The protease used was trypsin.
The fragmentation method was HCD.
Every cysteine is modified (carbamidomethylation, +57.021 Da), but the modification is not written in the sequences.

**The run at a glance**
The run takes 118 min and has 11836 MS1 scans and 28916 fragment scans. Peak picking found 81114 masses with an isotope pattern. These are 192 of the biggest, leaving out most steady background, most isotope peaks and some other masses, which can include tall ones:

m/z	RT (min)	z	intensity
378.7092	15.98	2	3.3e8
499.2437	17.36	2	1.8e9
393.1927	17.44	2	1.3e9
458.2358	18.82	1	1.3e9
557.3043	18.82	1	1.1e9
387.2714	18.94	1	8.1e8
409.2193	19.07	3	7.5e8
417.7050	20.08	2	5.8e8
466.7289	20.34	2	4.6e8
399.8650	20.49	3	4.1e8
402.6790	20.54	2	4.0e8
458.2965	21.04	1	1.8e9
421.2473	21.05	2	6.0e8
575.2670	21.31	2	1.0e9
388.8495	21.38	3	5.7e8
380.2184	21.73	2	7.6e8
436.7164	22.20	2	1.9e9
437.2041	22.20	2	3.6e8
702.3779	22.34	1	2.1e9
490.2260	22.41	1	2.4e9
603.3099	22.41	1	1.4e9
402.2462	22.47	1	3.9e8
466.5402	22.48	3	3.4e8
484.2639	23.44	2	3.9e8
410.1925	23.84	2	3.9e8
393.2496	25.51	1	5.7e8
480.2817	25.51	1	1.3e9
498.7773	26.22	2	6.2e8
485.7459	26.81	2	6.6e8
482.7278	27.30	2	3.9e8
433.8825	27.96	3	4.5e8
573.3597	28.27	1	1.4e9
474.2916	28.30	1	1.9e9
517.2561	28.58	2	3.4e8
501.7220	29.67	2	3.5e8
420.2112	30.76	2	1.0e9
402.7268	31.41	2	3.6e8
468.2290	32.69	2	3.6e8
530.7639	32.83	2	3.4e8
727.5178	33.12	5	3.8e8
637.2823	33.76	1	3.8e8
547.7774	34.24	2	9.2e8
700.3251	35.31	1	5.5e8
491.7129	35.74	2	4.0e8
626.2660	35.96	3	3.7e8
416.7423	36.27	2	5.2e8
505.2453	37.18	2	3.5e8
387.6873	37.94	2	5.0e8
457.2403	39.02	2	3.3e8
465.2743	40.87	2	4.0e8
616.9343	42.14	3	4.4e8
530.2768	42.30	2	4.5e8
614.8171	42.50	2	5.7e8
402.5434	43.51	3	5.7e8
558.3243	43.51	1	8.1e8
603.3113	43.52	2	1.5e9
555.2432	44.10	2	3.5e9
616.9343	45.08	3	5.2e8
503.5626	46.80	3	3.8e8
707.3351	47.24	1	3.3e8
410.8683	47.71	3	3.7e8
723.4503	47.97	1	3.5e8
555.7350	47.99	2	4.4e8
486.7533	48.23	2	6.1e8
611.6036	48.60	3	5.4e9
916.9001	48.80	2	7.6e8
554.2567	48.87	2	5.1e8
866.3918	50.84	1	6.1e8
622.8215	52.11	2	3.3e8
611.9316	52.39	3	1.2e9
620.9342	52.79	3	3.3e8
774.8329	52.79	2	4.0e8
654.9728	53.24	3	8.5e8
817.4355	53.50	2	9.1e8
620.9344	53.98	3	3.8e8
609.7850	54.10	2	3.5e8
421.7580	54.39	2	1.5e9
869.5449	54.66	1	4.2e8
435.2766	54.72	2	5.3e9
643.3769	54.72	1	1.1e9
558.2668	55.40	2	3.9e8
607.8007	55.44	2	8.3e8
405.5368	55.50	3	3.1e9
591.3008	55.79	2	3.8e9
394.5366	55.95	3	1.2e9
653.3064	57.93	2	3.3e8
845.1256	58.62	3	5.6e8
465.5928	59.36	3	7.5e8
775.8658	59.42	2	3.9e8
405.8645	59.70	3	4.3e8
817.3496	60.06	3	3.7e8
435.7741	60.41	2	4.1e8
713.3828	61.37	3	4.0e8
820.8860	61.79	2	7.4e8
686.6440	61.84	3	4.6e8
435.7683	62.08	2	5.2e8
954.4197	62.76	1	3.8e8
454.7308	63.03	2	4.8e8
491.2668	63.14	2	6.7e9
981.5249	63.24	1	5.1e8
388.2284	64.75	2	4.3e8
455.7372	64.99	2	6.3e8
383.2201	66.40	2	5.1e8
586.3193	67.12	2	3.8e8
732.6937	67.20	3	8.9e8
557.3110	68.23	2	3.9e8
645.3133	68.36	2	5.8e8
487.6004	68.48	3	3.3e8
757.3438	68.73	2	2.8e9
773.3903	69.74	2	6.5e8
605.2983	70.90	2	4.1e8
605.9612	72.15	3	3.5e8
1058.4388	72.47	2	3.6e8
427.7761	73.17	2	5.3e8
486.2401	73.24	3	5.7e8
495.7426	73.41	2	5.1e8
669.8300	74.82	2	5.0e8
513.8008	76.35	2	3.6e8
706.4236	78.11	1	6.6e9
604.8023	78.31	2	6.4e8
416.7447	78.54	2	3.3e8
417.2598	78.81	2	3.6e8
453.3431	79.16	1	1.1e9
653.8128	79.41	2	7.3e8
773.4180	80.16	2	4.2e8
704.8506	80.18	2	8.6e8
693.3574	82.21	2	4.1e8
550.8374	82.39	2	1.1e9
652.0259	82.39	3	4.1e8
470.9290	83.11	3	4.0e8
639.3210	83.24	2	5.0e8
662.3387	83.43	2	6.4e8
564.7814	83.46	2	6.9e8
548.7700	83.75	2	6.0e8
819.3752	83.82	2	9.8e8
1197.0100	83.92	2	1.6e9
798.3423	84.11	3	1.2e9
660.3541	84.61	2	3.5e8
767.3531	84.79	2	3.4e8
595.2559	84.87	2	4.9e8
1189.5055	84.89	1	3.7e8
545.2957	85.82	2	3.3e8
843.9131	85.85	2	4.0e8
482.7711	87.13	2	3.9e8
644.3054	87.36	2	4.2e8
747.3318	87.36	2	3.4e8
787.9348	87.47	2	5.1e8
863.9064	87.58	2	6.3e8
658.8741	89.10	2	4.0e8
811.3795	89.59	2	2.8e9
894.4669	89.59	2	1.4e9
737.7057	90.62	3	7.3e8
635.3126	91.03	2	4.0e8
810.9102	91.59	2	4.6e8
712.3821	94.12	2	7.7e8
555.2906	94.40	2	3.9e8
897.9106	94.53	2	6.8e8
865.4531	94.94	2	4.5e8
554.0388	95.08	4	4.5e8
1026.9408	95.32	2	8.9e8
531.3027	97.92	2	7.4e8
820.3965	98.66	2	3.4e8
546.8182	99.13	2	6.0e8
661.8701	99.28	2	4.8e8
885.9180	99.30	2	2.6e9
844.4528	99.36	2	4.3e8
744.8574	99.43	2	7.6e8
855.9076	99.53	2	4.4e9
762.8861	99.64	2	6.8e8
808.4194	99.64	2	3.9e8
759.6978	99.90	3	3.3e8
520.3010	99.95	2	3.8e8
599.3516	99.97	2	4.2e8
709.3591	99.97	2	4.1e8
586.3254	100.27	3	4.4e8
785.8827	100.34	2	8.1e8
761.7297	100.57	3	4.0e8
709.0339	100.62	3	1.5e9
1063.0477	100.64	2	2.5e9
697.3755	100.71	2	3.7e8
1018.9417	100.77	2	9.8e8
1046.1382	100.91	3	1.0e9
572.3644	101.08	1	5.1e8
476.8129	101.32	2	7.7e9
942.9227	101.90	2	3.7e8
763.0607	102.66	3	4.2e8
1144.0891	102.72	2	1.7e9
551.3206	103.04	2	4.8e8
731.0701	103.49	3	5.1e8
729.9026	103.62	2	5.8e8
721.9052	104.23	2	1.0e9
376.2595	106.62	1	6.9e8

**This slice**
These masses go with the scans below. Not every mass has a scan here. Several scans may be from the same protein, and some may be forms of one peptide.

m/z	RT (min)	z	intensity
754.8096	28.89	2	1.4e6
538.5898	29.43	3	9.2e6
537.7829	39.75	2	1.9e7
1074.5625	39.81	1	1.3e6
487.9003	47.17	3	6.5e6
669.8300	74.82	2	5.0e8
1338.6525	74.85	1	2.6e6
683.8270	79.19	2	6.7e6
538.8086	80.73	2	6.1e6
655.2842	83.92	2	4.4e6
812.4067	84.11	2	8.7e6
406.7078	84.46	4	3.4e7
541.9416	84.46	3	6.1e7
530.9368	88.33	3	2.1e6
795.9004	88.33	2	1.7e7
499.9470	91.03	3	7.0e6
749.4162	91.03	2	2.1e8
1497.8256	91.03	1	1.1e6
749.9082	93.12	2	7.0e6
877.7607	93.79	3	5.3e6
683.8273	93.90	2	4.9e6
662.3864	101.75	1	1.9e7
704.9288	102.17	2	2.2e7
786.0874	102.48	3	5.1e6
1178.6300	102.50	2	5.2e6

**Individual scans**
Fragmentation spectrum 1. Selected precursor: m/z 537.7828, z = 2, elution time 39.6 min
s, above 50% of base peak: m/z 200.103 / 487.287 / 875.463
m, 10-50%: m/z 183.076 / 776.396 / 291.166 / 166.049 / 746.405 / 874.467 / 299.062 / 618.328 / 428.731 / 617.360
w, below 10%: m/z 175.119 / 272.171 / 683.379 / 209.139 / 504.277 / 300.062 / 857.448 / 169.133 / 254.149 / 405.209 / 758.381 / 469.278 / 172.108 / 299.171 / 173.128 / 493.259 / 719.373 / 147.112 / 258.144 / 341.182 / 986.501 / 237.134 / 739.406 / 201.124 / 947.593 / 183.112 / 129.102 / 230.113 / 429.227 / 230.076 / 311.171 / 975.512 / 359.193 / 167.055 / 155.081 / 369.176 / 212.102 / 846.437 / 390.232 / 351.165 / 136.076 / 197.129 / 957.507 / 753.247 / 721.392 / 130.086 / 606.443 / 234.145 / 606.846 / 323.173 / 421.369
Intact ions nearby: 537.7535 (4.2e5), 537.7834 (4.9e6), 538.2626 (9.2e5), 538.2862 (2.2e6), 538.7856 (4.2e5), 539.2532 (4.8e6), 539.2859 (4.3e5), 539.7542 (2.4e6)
Proposed peptide: AQVGTMPVGSK, probability 99%
Ion assignments:
200.10: b2
487.29: y5
875.46: y9
183.08: b2-17
776.40: y8
291.17: y3
618.33: y6
857.45: y9-18
169.13: int. PV-28
254.15: int. PVG
758.38: y8-18
469.28: y5-18
172.11: a2
299.17: b3
493.26: y10-18^2+
719.37: y7
147.11: y1
258.14: int. VGT
341.18: int. PVGS
986.50: y10-17
129.10: y1-18
429.23: y9-18^2+
390.23: y4
197.13: int. PV
130.09: y1-17
234.15: y2

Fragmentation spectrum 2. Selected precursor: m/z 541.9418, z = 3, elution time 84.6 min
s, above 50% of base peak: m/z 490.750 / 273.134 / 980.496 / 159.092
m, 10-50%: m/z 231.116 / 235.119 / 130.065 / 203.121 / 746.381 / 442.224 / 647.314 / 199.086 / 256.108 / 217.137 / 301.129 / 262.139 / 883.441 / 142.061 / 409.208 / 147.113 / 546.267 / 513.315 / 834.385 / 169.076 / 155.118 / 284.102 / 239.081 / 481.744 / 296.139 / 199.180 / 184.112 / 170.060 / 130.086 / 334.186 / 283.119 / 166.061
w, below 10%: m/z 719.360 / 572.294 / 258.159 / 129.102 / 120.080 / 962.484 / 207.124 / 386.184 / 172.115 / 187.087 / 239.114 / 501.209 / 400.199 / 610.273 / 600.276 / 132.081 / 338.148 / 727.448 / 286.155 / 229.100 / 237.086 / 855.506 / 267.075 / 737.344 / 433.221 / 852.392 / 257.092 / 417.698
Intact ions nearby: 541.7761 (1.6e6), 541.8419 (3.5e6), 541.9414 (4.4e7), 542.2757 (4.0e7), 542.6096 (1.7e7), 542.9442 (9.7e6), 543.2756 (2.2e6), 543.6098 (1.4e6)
Proposed peptide: NWVMIPHVTHFDK, probability 98%
Ion assignments:
490.75: y8^2+
273.13: a2
980.50: y8
159.09: Imm-W
231.12: int. VM
235.12: int. PH
203.12: int. VM-28
746.38: y6
442.22: y7^2+
647.31: y5
301.13: b2
262.14: y2
883.44: y7
409.21: y3
147.11: y1
546.27: y4
284.10: b2-17
481.74: y8-18^2+
130.09: y1-17
334.19: int. PHV
283.12: b2-18
719.36: int. PHVTHF
572.29: int. PHVTH
258.16: int. WV-28
129.10: y1-18
120.08: Imm-F
962.48: y8-18
207.12: int. PH-28
386.18: int. THF
239.11: int. TH
501.21: int. THFD
400.20: b3
286.16: int. WV
433.22: y7-18^2+

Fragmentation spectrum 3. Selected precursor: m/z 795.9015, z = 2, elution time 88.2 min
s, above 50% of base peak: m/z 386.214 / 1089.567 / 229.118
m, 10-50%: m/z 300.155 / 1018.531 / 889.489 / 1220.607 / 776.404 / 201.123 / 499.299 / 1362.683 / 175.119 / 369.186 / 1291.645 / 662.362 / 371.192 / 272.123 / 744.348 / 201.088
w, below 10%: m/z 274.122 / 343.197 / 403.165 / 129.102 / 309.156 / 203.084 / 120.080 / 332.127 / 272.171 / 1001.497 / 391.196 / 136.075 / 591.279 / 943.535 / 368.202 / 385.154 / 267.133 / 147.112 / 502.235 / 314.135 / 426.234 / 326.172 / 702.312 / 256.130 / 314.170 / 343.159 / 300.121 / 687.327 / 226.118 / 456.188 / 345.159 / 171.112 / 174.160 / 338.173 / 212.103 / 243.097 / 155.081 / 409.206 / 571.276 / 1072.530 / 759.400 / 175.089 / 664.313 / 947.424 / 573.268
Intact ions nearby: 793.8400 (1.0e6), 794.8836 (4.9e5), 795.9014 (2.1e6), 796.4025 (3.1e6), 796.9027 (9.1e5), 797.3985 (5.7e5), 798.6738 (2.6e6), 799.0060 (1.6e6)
Proposed peptide: VEAAMAELNYIPNR, probability 99%
Ion assignments:
386.21: y3
1089.57: y9
229.12: b2
300.16: b3
1018.53: y8
889.49: y7
1220.61: y10
776.40: y6
201.12: a2
499.30: y4
1362.68: y12
175.12: y1
369.19: y3-17
1291.65: y11
662.36: y5
371.19: b4
272.12: int. EAA
201.09: int. EA
274.12: int. AAM
343.20: a4
403.17: int. EAAM
203.08: int. AM
332.13: int. MAE
1001.50: y8-17
391.20: int. LNY
136.08: Imm-Y
368.20: y3-18
502.24: b5
702.31: b7
314.17: int. AEL
345.16: int. AAMA
212.10: int. PN
175.09: int. AM-28
573.27: b6

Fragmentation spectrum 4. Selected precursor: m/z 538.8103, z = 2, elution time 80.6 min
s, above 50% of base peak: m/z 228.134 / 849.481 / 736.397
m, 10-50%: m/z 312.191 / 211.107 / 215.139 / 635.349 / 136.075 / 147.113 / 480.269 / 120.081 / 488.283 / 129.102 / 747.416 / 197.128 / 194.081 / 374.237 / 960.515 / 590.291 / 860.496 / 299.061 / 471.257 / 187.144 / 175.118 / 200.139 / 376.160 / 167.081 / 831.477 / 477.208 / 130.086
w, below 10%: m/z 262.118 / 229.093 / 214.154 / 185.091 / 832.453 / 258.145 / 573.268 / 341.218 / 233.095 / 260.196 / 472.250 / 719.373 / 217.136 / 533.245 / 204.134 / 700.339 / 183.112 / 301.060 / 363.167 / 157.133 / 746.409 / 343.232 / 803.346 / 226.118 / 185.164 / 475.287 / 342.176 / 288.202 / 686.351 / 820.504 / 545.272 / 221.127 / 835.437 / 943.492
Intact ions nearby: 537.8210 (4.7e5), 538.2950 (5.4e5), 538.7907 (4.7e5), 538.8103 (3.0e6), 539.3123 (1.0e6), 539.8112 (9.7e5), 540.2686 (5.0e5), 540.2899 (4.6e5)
Proposed peptide: VQITFNNLK, probability 99%
Ion assignments:
228.13: b2
849.48: y7
736.40: y6
211.11: b2-17
215.14: int. IT
635.35: y5
147.11: y1
480.27: y8-18^2+
120.08: Imm-F
488.28: y4
129.10: y1-18
197.13: int. IT-18
374.24: y3
960.52: y8-17
471.26: y4-17
187.14: int. IT-28
200.14: a2
376.16: int. FNN
831.48: y7-18
477.21: int. TFNN
130.09: y1-17
262.12: int. FN
229.09: int. NN
832.45: y7-17
341.22: b3
260.20: y2
719.37: y6-17
363.17: int. TFN
342.18: int. NNL
686.35: b6-17

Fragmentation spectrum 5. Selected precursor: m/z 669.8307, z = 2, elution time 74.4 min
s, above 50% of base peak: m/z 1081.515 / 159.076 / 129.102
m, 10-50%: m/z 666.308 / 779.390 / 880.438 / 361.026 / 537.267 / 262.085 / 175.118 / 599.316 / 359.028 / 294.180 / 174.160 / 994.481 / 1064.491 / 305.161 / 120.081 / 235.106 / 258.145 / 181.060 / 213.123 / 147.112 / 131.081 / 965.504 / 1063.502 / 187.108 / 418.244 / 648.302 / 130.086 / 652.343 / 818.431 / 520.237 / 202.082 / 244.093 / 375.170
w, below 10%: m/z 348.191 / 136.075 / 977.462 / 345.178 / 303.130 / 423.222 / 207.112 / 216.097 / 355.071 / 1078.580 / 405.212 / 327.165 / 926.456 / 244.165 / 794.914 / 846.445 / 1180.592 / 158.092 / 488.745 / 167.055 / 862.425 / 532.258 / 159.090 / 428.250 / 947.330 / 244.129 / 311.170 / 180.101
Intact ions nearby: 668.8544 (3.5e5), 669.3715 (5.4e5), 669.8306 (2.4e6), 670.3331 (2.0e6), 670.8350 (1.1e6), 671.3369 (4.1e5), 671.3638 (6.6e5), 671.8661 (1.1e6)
Proposed peptide: TGVSNTLENEFK, probability 99%
Ion assignments:
1081.52: y9
159.08: b2
129.10: y1-18
666.31: y5
779.39: y6
880.44: y7
537.27: y4
294.18: y2
994.48: y8
1064.49: y9-17
120.08: Imm-F
258.15: b3
147.11: y1
131.08: a2
1063.50: y9-18
187.11: int. VS
648.30: y5-18
130.09: y1-17
520.24: y4-17
202.08: int. SN
244.09: int. EN
977.46: y8-17
345.18: b4
303.13: int. SNT
423.22: y3
216.10: int. NT
405.21: y3-18
327.17: b4-18
1180.59: y10
862.43: y7-18
532.26: y9-18^2+
244.13: int. GVS

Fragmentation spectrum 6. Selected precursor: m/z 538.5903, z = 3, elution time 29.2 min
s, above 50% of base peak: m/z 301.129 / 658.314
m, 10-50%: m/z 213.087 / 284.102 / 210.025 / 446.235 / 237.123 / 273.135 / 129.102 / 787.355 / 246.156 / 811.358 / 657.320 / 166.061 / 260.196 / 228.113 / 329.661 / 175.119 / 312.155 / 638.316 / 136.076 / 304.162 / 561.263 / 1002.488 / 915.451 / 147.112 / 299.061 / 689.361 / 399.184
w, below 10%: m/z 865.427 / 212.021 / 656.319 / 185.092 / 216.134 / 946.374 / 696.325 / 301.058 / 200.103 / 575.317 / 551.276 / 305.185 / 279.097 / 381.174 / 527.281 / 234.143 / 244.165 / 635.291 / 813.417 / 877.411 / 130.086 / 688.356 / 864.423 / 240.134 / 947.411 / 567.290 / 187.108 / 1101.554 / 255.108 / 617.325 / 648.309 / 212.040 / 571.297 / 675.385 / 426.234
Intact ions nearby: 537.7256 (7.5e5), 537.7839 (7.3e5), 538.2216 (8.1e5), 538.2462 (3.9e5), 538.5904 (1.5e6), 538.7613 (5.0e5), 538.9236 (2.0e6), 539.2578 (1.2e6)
Proposed peptide: YHPDVSKEPDAEAR, probability 99%
Ion assignments:
301.13: b2
658.31: y6
213.09: int. PD
446.24: y4
273.14: a2
787.36: y7
246.16: y2
657.32: y12^2+
329.66: y6^2+
175.12: y1
312.16: int. PDV
136.08: Imm-Y
561.26: y5
1002.49: y9
915.45: y8
399.18: int. PDVS
656.32: int. PDVSKE
185.09: int. PD-28
216.13: int. SK
551.28: y10^2+
527.28: int. PDVSK
187.11: int. VS
1101.55: y10
648.31: y12-18^2+

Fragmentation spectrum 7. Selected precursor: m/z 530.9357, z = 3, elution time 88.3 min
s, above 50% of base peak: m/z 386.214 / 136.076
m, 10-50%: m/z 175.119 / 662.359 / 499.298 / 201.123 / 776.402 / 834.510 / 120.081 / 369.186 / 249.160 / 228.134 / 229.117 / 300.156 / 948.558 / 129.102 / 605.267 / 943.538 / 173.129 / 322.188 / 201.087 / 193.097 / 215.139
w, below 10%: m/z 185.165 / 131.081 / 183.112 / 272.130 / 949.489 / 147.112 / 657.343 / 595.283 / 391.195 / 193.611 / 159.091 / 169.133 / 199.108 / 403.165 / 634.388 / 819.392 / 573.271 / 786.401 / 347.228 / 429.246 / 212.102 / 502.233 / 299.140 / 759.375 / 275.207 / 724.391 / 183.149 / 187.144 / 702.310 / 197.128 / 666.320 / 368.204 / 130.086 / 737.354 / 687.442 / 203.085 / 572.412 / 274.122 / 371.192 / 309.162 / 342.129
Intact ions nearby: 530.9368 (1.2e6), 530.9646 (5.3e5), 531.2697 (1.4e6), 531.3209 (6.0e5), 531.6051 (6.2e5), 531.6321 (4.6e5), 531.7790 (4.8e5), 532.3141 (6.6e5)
The same neutral mass as scan 3, in a different charge state and at about the same time. Shared peaks include scan 3's b5, b6, b7, y1, y3, y4, y5 and y6.
Proposed peptide: VEAAMAELNYIPNR, probability 99%
Ion assignments:
386.21: y3
136.08: Imm-Y
175.12: y1
662.36: y5
499.30: y4
201.12: a2
776.40: y6
369.19: y3-17
228.13: int. LN
229.12: b2
300.16: b3
201.09: int. EA
272.13: y2-17
391.20: int. LNY
193.61: y3^2+
403.17: int. EAAM
573.27: b6
212.10: int. PN
502.23: b5
759.38: y6-17
702.31: b7
368.20: y3-18
737.35: y13-18^2+
203.09: int. AM
274.12: int. AAM
371.19: b4

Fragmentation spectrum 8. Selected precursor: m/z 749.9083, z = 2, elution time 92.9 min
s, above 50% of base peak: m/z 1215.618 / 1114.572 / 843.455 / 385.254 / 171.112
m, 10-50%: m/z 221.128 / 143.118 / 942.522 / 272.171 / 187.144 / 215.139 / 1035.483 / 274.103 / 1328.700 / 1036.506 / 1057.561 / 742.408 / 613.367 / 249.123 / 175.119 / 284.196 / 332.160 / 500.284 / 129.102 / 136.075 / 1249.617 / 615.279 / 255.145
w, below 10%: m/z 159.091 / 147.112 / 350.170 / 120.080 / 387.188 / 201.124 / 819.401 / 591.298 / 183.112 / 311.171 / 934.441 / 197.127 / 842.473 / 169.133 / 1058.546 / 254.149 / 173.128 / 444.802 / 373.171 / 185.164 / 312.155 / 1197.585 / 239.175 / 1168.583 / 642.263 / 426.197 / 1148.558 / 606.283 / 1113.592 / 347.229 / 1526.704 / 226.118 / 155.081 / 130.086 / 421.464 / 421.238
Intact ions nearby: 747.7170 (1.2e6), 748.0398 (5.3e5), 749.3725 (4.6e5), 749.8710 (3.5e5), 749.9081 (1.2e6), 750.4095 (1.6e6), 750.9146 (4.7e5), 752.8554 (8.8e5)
Proposed peptide: AVITGDVTQ(deam)IDLPR, probability 99%
Ion assignments:
1215.62: y11
843.46: y7
385.25: y3
171.11: b2
143.12: a2
942.52: y8
272.17: y2
187.14: int. IT-28
215.14: int. IT
274.10: int. TGD
1328.70: y12
742.41: y6
613.37: y5
175.12: y1
284.20: b3
500.28: y4
255.15: y2-17
387.19: int. ITGD
201.12: int. VT
183.11: int. VT-18
197.13: int. IT-18
173.13: int. VT-28
373.17: int. TGDV

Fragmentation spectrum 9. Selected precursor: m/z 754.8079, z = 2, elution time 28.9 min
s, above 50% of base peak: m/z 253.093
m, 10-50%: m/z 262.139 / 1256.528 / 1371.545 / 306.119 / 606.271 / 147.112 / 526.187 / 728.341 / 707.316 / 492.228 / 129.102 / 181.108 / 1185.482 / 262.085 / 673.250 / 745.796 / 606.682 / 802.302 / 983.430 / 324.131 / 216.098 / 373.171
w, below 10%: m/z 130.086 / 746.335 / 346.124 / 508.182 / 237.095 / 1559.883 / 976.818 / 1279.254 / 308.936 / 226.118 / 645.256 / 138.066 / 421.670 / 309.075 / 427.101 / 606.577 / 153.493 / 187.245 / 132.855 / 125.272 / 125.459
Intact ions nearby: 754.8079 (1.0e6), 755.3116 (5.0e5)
Proposed peptide: HDASDFDTQTEDK, probability 99%
Ion assignments:
253.09: b2
262.14: y2
1256.53: y11
1371.55: y12
306.12: b3-18
147.11: y1
526.19: b5
492.23: y4
129.10: y1-18
1185.48: y10
673.25: b6
745.80: parent-18^2+
983.43: y8
324.13: b3
373.17: y3-18
130.09: y1-17
346.12: int. TED
508.18: b5-18
645.26: a6

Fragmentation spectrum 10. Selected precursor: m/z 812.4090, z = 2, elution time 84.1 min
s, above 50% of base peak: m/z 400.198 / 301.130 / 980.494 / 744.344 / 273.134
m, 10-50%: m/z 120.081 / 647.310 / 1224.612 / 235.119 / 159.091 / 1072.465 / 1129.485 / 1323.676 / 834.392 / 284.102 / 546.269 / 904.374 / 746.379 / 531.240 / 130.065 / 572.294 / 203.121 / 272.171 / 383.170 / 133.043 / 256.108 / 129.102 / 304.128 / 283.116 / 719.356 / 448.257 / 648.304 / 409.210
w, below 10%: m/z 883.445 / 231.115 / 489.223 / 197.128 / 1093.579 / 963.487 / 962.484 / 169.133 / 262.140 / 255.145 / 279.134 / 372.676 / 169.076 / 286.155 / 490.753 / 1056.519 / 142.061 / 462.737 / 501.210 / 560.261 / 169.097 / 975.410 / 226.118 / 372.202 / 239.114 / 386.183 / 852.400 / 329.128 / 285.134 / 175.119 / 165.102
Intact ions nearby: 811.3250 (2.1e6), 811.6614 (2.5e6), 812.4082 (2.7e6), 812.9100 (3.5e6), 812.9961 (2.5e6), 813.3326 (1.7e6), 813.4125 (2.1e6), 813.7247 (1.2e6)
Same neutral mass as scan 2, at another charge and at about the same time. Shared peaks include scan 2's y2, y3, y4, y5, y6, y7, y8 and y8^2+.
Proposed peptide: NWVMIPHVTHFDK, probability 99%
Ion assignments:
400.20: b3
301.13: b2
980.49: y8
273.13: a2
120.08: Imm-F
647.31: y5
1224.61: y10
235.12: int. PH
159.09: Imm-W
1323.68: y11
284.10: b2-17
546.27: y4
746.38: y6
531.24: b4
572.29: int. PHVTH
203.12: int. VM-28
383.17: b3-17
129.10: y1-18
283.12: b2-18
409.21: y3
883.45: y7
231.12: int. VM
1093.58: y9
963.49: y8-17
962.48: y8-18
262.14: y2
286.16: int. WV
490.75: y8^2+
501.21: int. THFD
372.20: a3
239.11: int. TH
386.18: int. THF
285.13: int. HF

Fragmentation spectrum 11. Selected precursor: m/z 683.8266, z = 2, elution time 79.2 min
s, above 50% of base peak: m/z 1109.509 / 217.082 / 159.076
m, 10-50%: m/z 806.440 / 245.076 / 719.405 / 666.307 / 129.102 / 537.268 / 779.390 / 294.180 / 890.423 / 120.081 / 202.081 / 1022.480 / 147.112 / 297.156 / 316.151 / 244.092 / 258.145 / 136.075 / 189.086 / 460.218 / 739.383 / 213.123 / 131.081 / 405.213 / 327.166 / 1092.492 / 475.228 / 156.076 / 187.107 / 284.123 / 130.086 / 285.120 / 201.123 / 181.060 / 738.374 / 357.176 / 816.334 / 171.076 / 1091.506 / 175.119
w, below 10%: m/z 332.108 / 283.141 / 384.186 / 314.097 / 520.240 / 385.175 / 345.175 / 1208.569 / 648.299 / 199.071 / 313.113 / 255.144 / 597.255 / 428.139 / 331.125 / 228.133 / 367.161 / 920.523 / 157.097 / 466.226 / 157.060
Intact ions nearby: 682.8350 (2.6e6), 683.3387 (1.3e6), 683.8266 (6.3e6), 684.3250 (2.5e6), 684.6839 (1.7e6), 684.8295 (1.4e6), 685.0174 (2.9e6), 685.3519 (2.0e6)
Compared with scan 5, the neutral mass is about 27.99 Da heavier. Recurring here: scan 5's b2, b3, b4, y1, y2, y4, y5 and y6. Shifted by that mass: scan 5's y8 to 1022.48, y9 to 1109.51, y10 to 1208.57.
Proposed peptide: TGVSNT(fo)LENEFK, probability 90%
Ion assignments:
1109.51: y9
159.08: b2
666.31: y5
129.10: y1-18
537.27: y4
779.39: y6
294.18: y2
890.42: y7-18
120.08: Imm-F
202.08: int. SN
1022.48: y8
147.11: y1
244.09: int. NT(fo)
258.15: b3
131.08: a2
405.21: y3-18
327.17: b4-18
1092.49: y9-17
187.11: int. VS
130.09: y1-17
357.18: int. NT(fo)L
1091.51: y9-18
520.24: y4-17
345.18: b4
1208.57: y10
648.30: y5-18
313.11: int. SNT(fo)-18
331.13: int. SNT(fo)
157.10: int. GV

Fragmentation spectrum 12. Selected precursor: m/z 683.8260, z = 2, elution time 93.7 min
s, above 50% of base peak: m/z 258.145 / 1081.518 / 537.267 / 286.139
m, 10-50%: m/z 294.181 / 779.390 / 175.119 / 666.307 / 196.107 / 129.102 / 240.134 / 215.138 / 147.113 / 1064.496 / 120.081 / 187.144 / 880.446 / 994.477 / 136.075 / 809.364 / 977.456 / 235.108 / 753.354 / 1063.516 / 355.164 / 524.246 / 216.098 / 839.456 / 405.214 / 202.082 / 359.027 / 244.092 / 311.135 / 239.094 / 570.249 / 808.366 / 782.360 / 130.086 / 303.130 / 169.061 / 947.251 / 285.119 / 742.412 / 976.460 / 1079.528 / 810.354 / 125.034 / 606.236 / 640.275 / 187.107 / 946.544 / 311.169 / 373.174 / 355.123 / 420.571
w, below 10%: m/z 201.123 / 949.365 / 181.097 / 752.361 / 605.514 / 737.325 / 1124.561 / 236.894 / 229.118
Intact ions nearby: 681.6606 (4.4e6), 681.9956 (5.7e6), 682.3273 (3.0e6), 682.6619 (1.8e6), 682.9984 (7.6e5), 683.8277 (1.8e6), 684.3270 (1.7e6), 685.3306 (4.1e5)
Same precursor as scan 11, but 14 min later. A modification may sit on another residue here, which would move the fragments between the two sites. Recurring here: scan 11's y1, y2, y4, y5 and y6.
Proposed peptide: (fo)-TGVSNTLENEFK, probability 70%; else T(fo)GVSNTLENEFK, probability 15%
Ion assignments for the first candidate:
258.15: a3
1081.52: y9
537.27: y4
286.14: b3
294.18: y2
779.39: y6
666.31: y5
129.10: y1-18
215.14: int. TL
147.11: y1
1064.50: y9-17
120.08: Imm-F
187.14: int. TL-28
880.45: y7
994.48: y8
977.46: y8-17
1063.52: y9-18
355.16: b4-18
216.10: int. NT
405.21: y3-18
202.08: int. SN
244.09: int. EN
570.25: b6-18
130.09: y1-17
303.13: int. SNT
169.06: b2-18
285.12: int. SNT-18
976.46: y8-18
187.11: int. VS
373.17: b4

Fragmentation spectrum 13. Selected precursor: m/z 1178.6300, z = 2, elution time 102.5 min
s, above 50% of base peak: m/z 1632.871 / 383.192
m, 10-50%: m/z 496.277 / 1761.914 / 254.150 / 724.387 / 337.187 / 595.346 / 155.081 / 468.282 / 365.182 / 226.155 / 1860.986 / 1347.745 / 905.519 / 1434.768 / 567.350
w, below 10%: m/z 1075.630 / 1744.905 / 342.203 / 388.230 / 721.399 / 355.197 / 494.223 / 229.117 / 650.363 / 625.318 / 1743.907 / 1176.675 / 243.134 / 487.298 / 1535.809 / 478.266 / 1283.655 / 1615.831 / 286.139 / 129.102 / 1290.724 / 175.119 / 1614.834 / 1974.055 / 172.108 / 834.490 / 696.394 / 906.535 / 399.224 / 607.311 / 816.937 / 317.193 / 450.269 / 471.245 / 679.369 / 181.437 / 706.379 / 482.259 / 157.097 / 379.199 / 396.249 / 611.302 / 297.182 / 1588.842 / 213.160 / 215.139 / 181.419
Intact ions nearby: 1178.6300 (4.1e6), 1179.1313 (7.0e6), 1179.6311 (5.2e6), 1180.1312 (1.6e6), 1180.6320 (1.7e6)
Proposed peptide: PGVELVEPTSGNTGIALAYVAAAR, probability 99%
Ion assignments:
1632.87: y17
383.19: b4
496.28: b5
1761.91: y18
254.15: b3
724.39: b7
595.35: b6
155.08: b2
468.28: a5
365.18: b4-18
226.16: a3
1860.99: y19
1347.75: y14
905.52: y9
1434.77: y15
567.35: a6
1075.63: y11
1744.91: y18-18 isotope
342.20: int. VEL
388.23: y4
721.40: y7
355.20: a4
229.12: int. VE
650.36: y6
1743.91: y18-18
1176.68: y12
243.13: int. EL
487.30: y5
1535.81: y16
478.27: b5-18
1615.83: y17-17
286.14: int. GVE
129.10: int. GV-28
1290.72: y13
175.12: y1
1974.06: y20
834.49: y8
696.39: a7
399.22: int. GVEL
816.94: y17^2+
317.19: y3
471.25: int. ELVE
706.38: b7-18
157.10: int. GV
213.16: int. LV
215.14: int. EL-28

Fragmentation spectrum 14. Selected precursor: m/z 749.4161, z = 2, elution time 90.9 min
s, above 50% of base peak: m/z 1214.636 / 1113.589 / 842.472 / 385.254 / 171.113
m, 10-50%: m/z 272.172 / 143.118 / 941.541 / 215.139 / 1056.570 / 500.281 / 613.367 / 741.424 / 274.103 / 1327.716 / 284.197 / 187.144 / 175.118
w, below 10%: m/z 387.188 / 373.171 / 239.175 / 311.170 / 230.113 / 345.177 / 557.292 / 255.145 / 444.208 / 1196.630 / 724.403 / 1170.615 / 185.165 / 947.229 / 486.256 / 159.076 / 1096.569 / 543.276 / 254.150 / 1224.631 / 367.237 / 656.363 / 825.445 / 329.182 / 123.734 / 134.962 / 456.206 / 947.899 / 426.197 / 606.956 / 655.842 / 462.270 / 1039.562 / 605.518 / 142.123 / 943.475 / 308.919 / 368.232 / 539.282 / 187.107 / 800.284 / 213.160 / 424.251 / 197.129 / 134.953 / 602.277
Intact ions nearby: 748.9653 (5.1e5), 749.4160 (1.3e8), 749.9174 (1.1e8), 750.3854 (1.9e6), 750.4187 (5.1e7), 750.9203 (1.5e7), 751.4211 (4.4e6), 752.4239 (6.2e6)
Compared with scan 8, the neutral mass is about 0.98 Da lighter. Shared peaks include scan 8's b2, b3, y1, y2, y3, y4 and y5. Moved by the same mass: scan 8's y6 to 741.42, y7 to 842.47, y8 to 941.54, y11 to 1214.64, y12 to 1327.72.
Proposed peptide: AVITGDVTQIDLPR, probability 99%
Ion assignments:
1214.64: y11
842.47: y7
385.25: y3
171.11: b2
272.17: y2
143.12: a2
941.54: y8
215.14: int. IT
1056.57: y9
500.28: y4
613.37: y5
741.42: y6
274.10: int. TGD
1327.72: y12
284.20: b3
187.14: int. IT-28
175.12: y1
387.19: int. ITGD
373.17: int. TGDV
311.17: int. VTQ-18
230.11: int. TQ
557.29: b6
255.15: y2-17
444.21: int. DVTQ
1196.63: y11-18
724.40: y6-17
185.17: int. VI-28
159.08: int. TG
367.24: b4-18
656.36: b7
825.45: y7-17
329.18: int. VTQ
462.27: y8-18^2+
368.23: y3-17
539.28: b6-18
213.16: int. VI
424.25: b5-18
197.13: int. IT-18

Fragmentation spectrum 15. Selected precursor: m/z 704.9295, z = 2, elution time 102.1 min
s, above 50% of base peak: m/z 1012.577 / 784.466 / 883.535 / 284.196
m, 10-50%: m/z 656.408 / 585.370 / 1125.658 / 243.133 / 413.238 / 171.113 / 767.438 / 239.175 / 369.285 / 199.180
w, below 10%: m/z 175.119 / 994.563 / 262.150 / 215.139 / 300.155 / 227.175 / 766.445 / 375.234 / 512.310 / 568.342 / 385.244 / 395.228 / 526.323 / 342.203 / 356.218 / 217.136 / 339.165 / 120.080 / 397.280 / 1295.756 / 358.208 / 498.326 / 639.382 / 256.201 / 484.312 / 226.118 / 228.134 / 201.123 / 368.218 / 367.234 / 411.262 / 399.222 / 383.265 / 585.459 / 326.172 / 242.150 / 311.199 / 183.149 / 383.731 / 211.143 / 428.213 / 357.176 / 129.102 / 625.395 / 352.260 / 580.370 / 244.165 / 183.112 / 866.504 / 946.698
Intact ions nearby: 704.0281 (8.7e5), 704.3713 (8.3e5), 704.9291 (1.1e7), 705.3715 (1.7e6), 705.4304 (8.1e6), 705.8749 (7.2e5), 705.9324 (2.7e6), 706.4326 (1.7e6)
Proposed peptide: LGLIEVQAPILSR, probability 99%
Ion assignments:
1012.58: y9
784.47: y7
883.54: y8
284.20: b3
656.41: y6
585.37: y5
1125.66: y10
243.13: int. IE
413.24: int. GLIE
171.11: b2
767.44: y7-17
369.29: a4
199.18: int. LI-28
175.12: y1
994.56: y9-18
262.15: y2
215.14: int. IE-28
227.18: int. LI
375.23: y3
568.34: y5-17
526.32: b5
342.20: int. IEV
356.22: int. LIE
339.17: int. EVQ-18
397.28: b4
1295.76: y12
358.21: y3-17
498.33: a5
639.38: y6-17
256.20: a3
228.13: int. VQ
201.12: int. LS
411.26: int. PILS
183.15: int. PI-28
383.73: y7-18^2+
211.14: int. PI
428.21: int. EVQA
357.18: int. EVQ
625.40: b6
183.11: int. LS-18
866.50: y8-17

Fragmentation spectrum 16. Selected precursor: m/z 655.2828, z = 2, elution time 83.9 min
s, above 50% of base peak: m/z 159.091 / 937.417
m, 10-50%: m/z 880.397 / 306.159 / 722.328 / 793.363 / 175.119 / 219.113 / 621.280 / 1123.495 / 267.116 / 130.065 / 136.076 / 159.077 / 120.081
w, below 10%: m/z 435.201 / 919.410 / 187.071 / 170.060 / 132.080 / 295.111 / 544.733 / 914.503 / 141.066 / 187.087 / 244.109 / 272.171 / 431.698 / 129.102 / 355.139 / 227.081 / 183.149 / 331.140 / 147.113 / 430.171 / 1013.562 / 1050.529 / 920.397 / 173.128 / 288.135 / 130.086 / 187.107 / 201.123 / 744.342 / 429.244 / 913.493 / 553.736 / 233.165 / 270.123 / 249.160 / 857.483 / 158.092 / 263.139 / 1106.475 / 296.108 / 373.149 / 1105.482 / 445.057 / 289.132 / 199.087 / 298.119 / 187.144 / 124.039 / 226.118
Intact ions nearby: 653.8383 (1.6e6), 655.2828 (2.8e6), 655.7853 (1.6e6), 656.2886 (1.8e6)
Proposed peptide: GEWGSATWEMR, probability 99%
Ion assignments:
159.09: Imm-W
937.42: y8
880.40: y7
306.16: y2
722.33: y5
793.36: y6
175.12: y1
621.28: y4
1123.50: y9
159.08: a2
435.20: y3
919.41: y8-18
187.07: b2
244.11: int. WG
431.70: y7-18^2+
355.14: b3-18
331.14: int. WGS
430.17: b4
920.40: y8-17
288.14: int. TW
553.74: y9-17^2+
270.12: int. TW-18
158.09: y1-17
1106.48: y9-17
373.15: b3
1105.48: y9-18
289.13: y2-17

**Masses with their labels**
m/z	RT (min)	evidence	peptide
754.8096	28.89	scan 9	HDASDFDTQTEDK
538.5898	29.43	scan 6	YHPDVSKEPDAEAR
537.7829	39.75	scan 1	AQVGTMPVGSK
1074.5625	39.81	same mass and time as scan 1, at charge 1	AQVGTMPVGSK
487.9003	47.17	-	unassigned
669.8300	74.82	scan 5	TGVSNTLENEFK
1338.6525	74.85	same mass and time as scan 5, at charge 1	TGVSNTLENEFK
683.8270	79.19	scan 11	TGVSNT(fo)LENEFK
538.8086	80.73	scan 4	VQITFNNLK
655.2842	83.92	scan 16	GEWGSATWEMR
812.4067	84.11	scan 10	NWVMIPHVTHFDK
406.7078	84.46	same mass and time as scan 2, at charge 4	NWVMIPHVTHFDK
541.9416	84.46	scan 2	NWVMIPHVTHFDK
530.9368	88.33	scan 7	VEAAMAELNYIPNR
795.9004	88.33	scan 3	VEAAMAELNYIPNR
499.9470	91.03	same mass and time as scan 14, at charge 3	AVITGDVTQIDLPR
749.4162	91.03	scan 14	AVITGDVTQIDLPR
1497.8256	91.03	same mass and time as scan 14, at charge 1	AVITGDVTQIDLPR
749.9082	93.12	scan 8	AVITGDVTQ(deam)IDLPR
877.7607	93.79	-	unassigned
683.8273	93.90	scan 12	(fo)-TGVSNTLENEFK (site uncertain)
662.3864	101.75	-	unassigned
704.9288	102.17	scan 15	LGLIEVQAPILSR
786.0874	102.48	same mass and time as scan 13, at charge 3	PGVELVEPTSGNTGIALAYVAAAR
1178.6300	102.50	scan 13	PGVELVEPTSGNTGIALAYVAAAR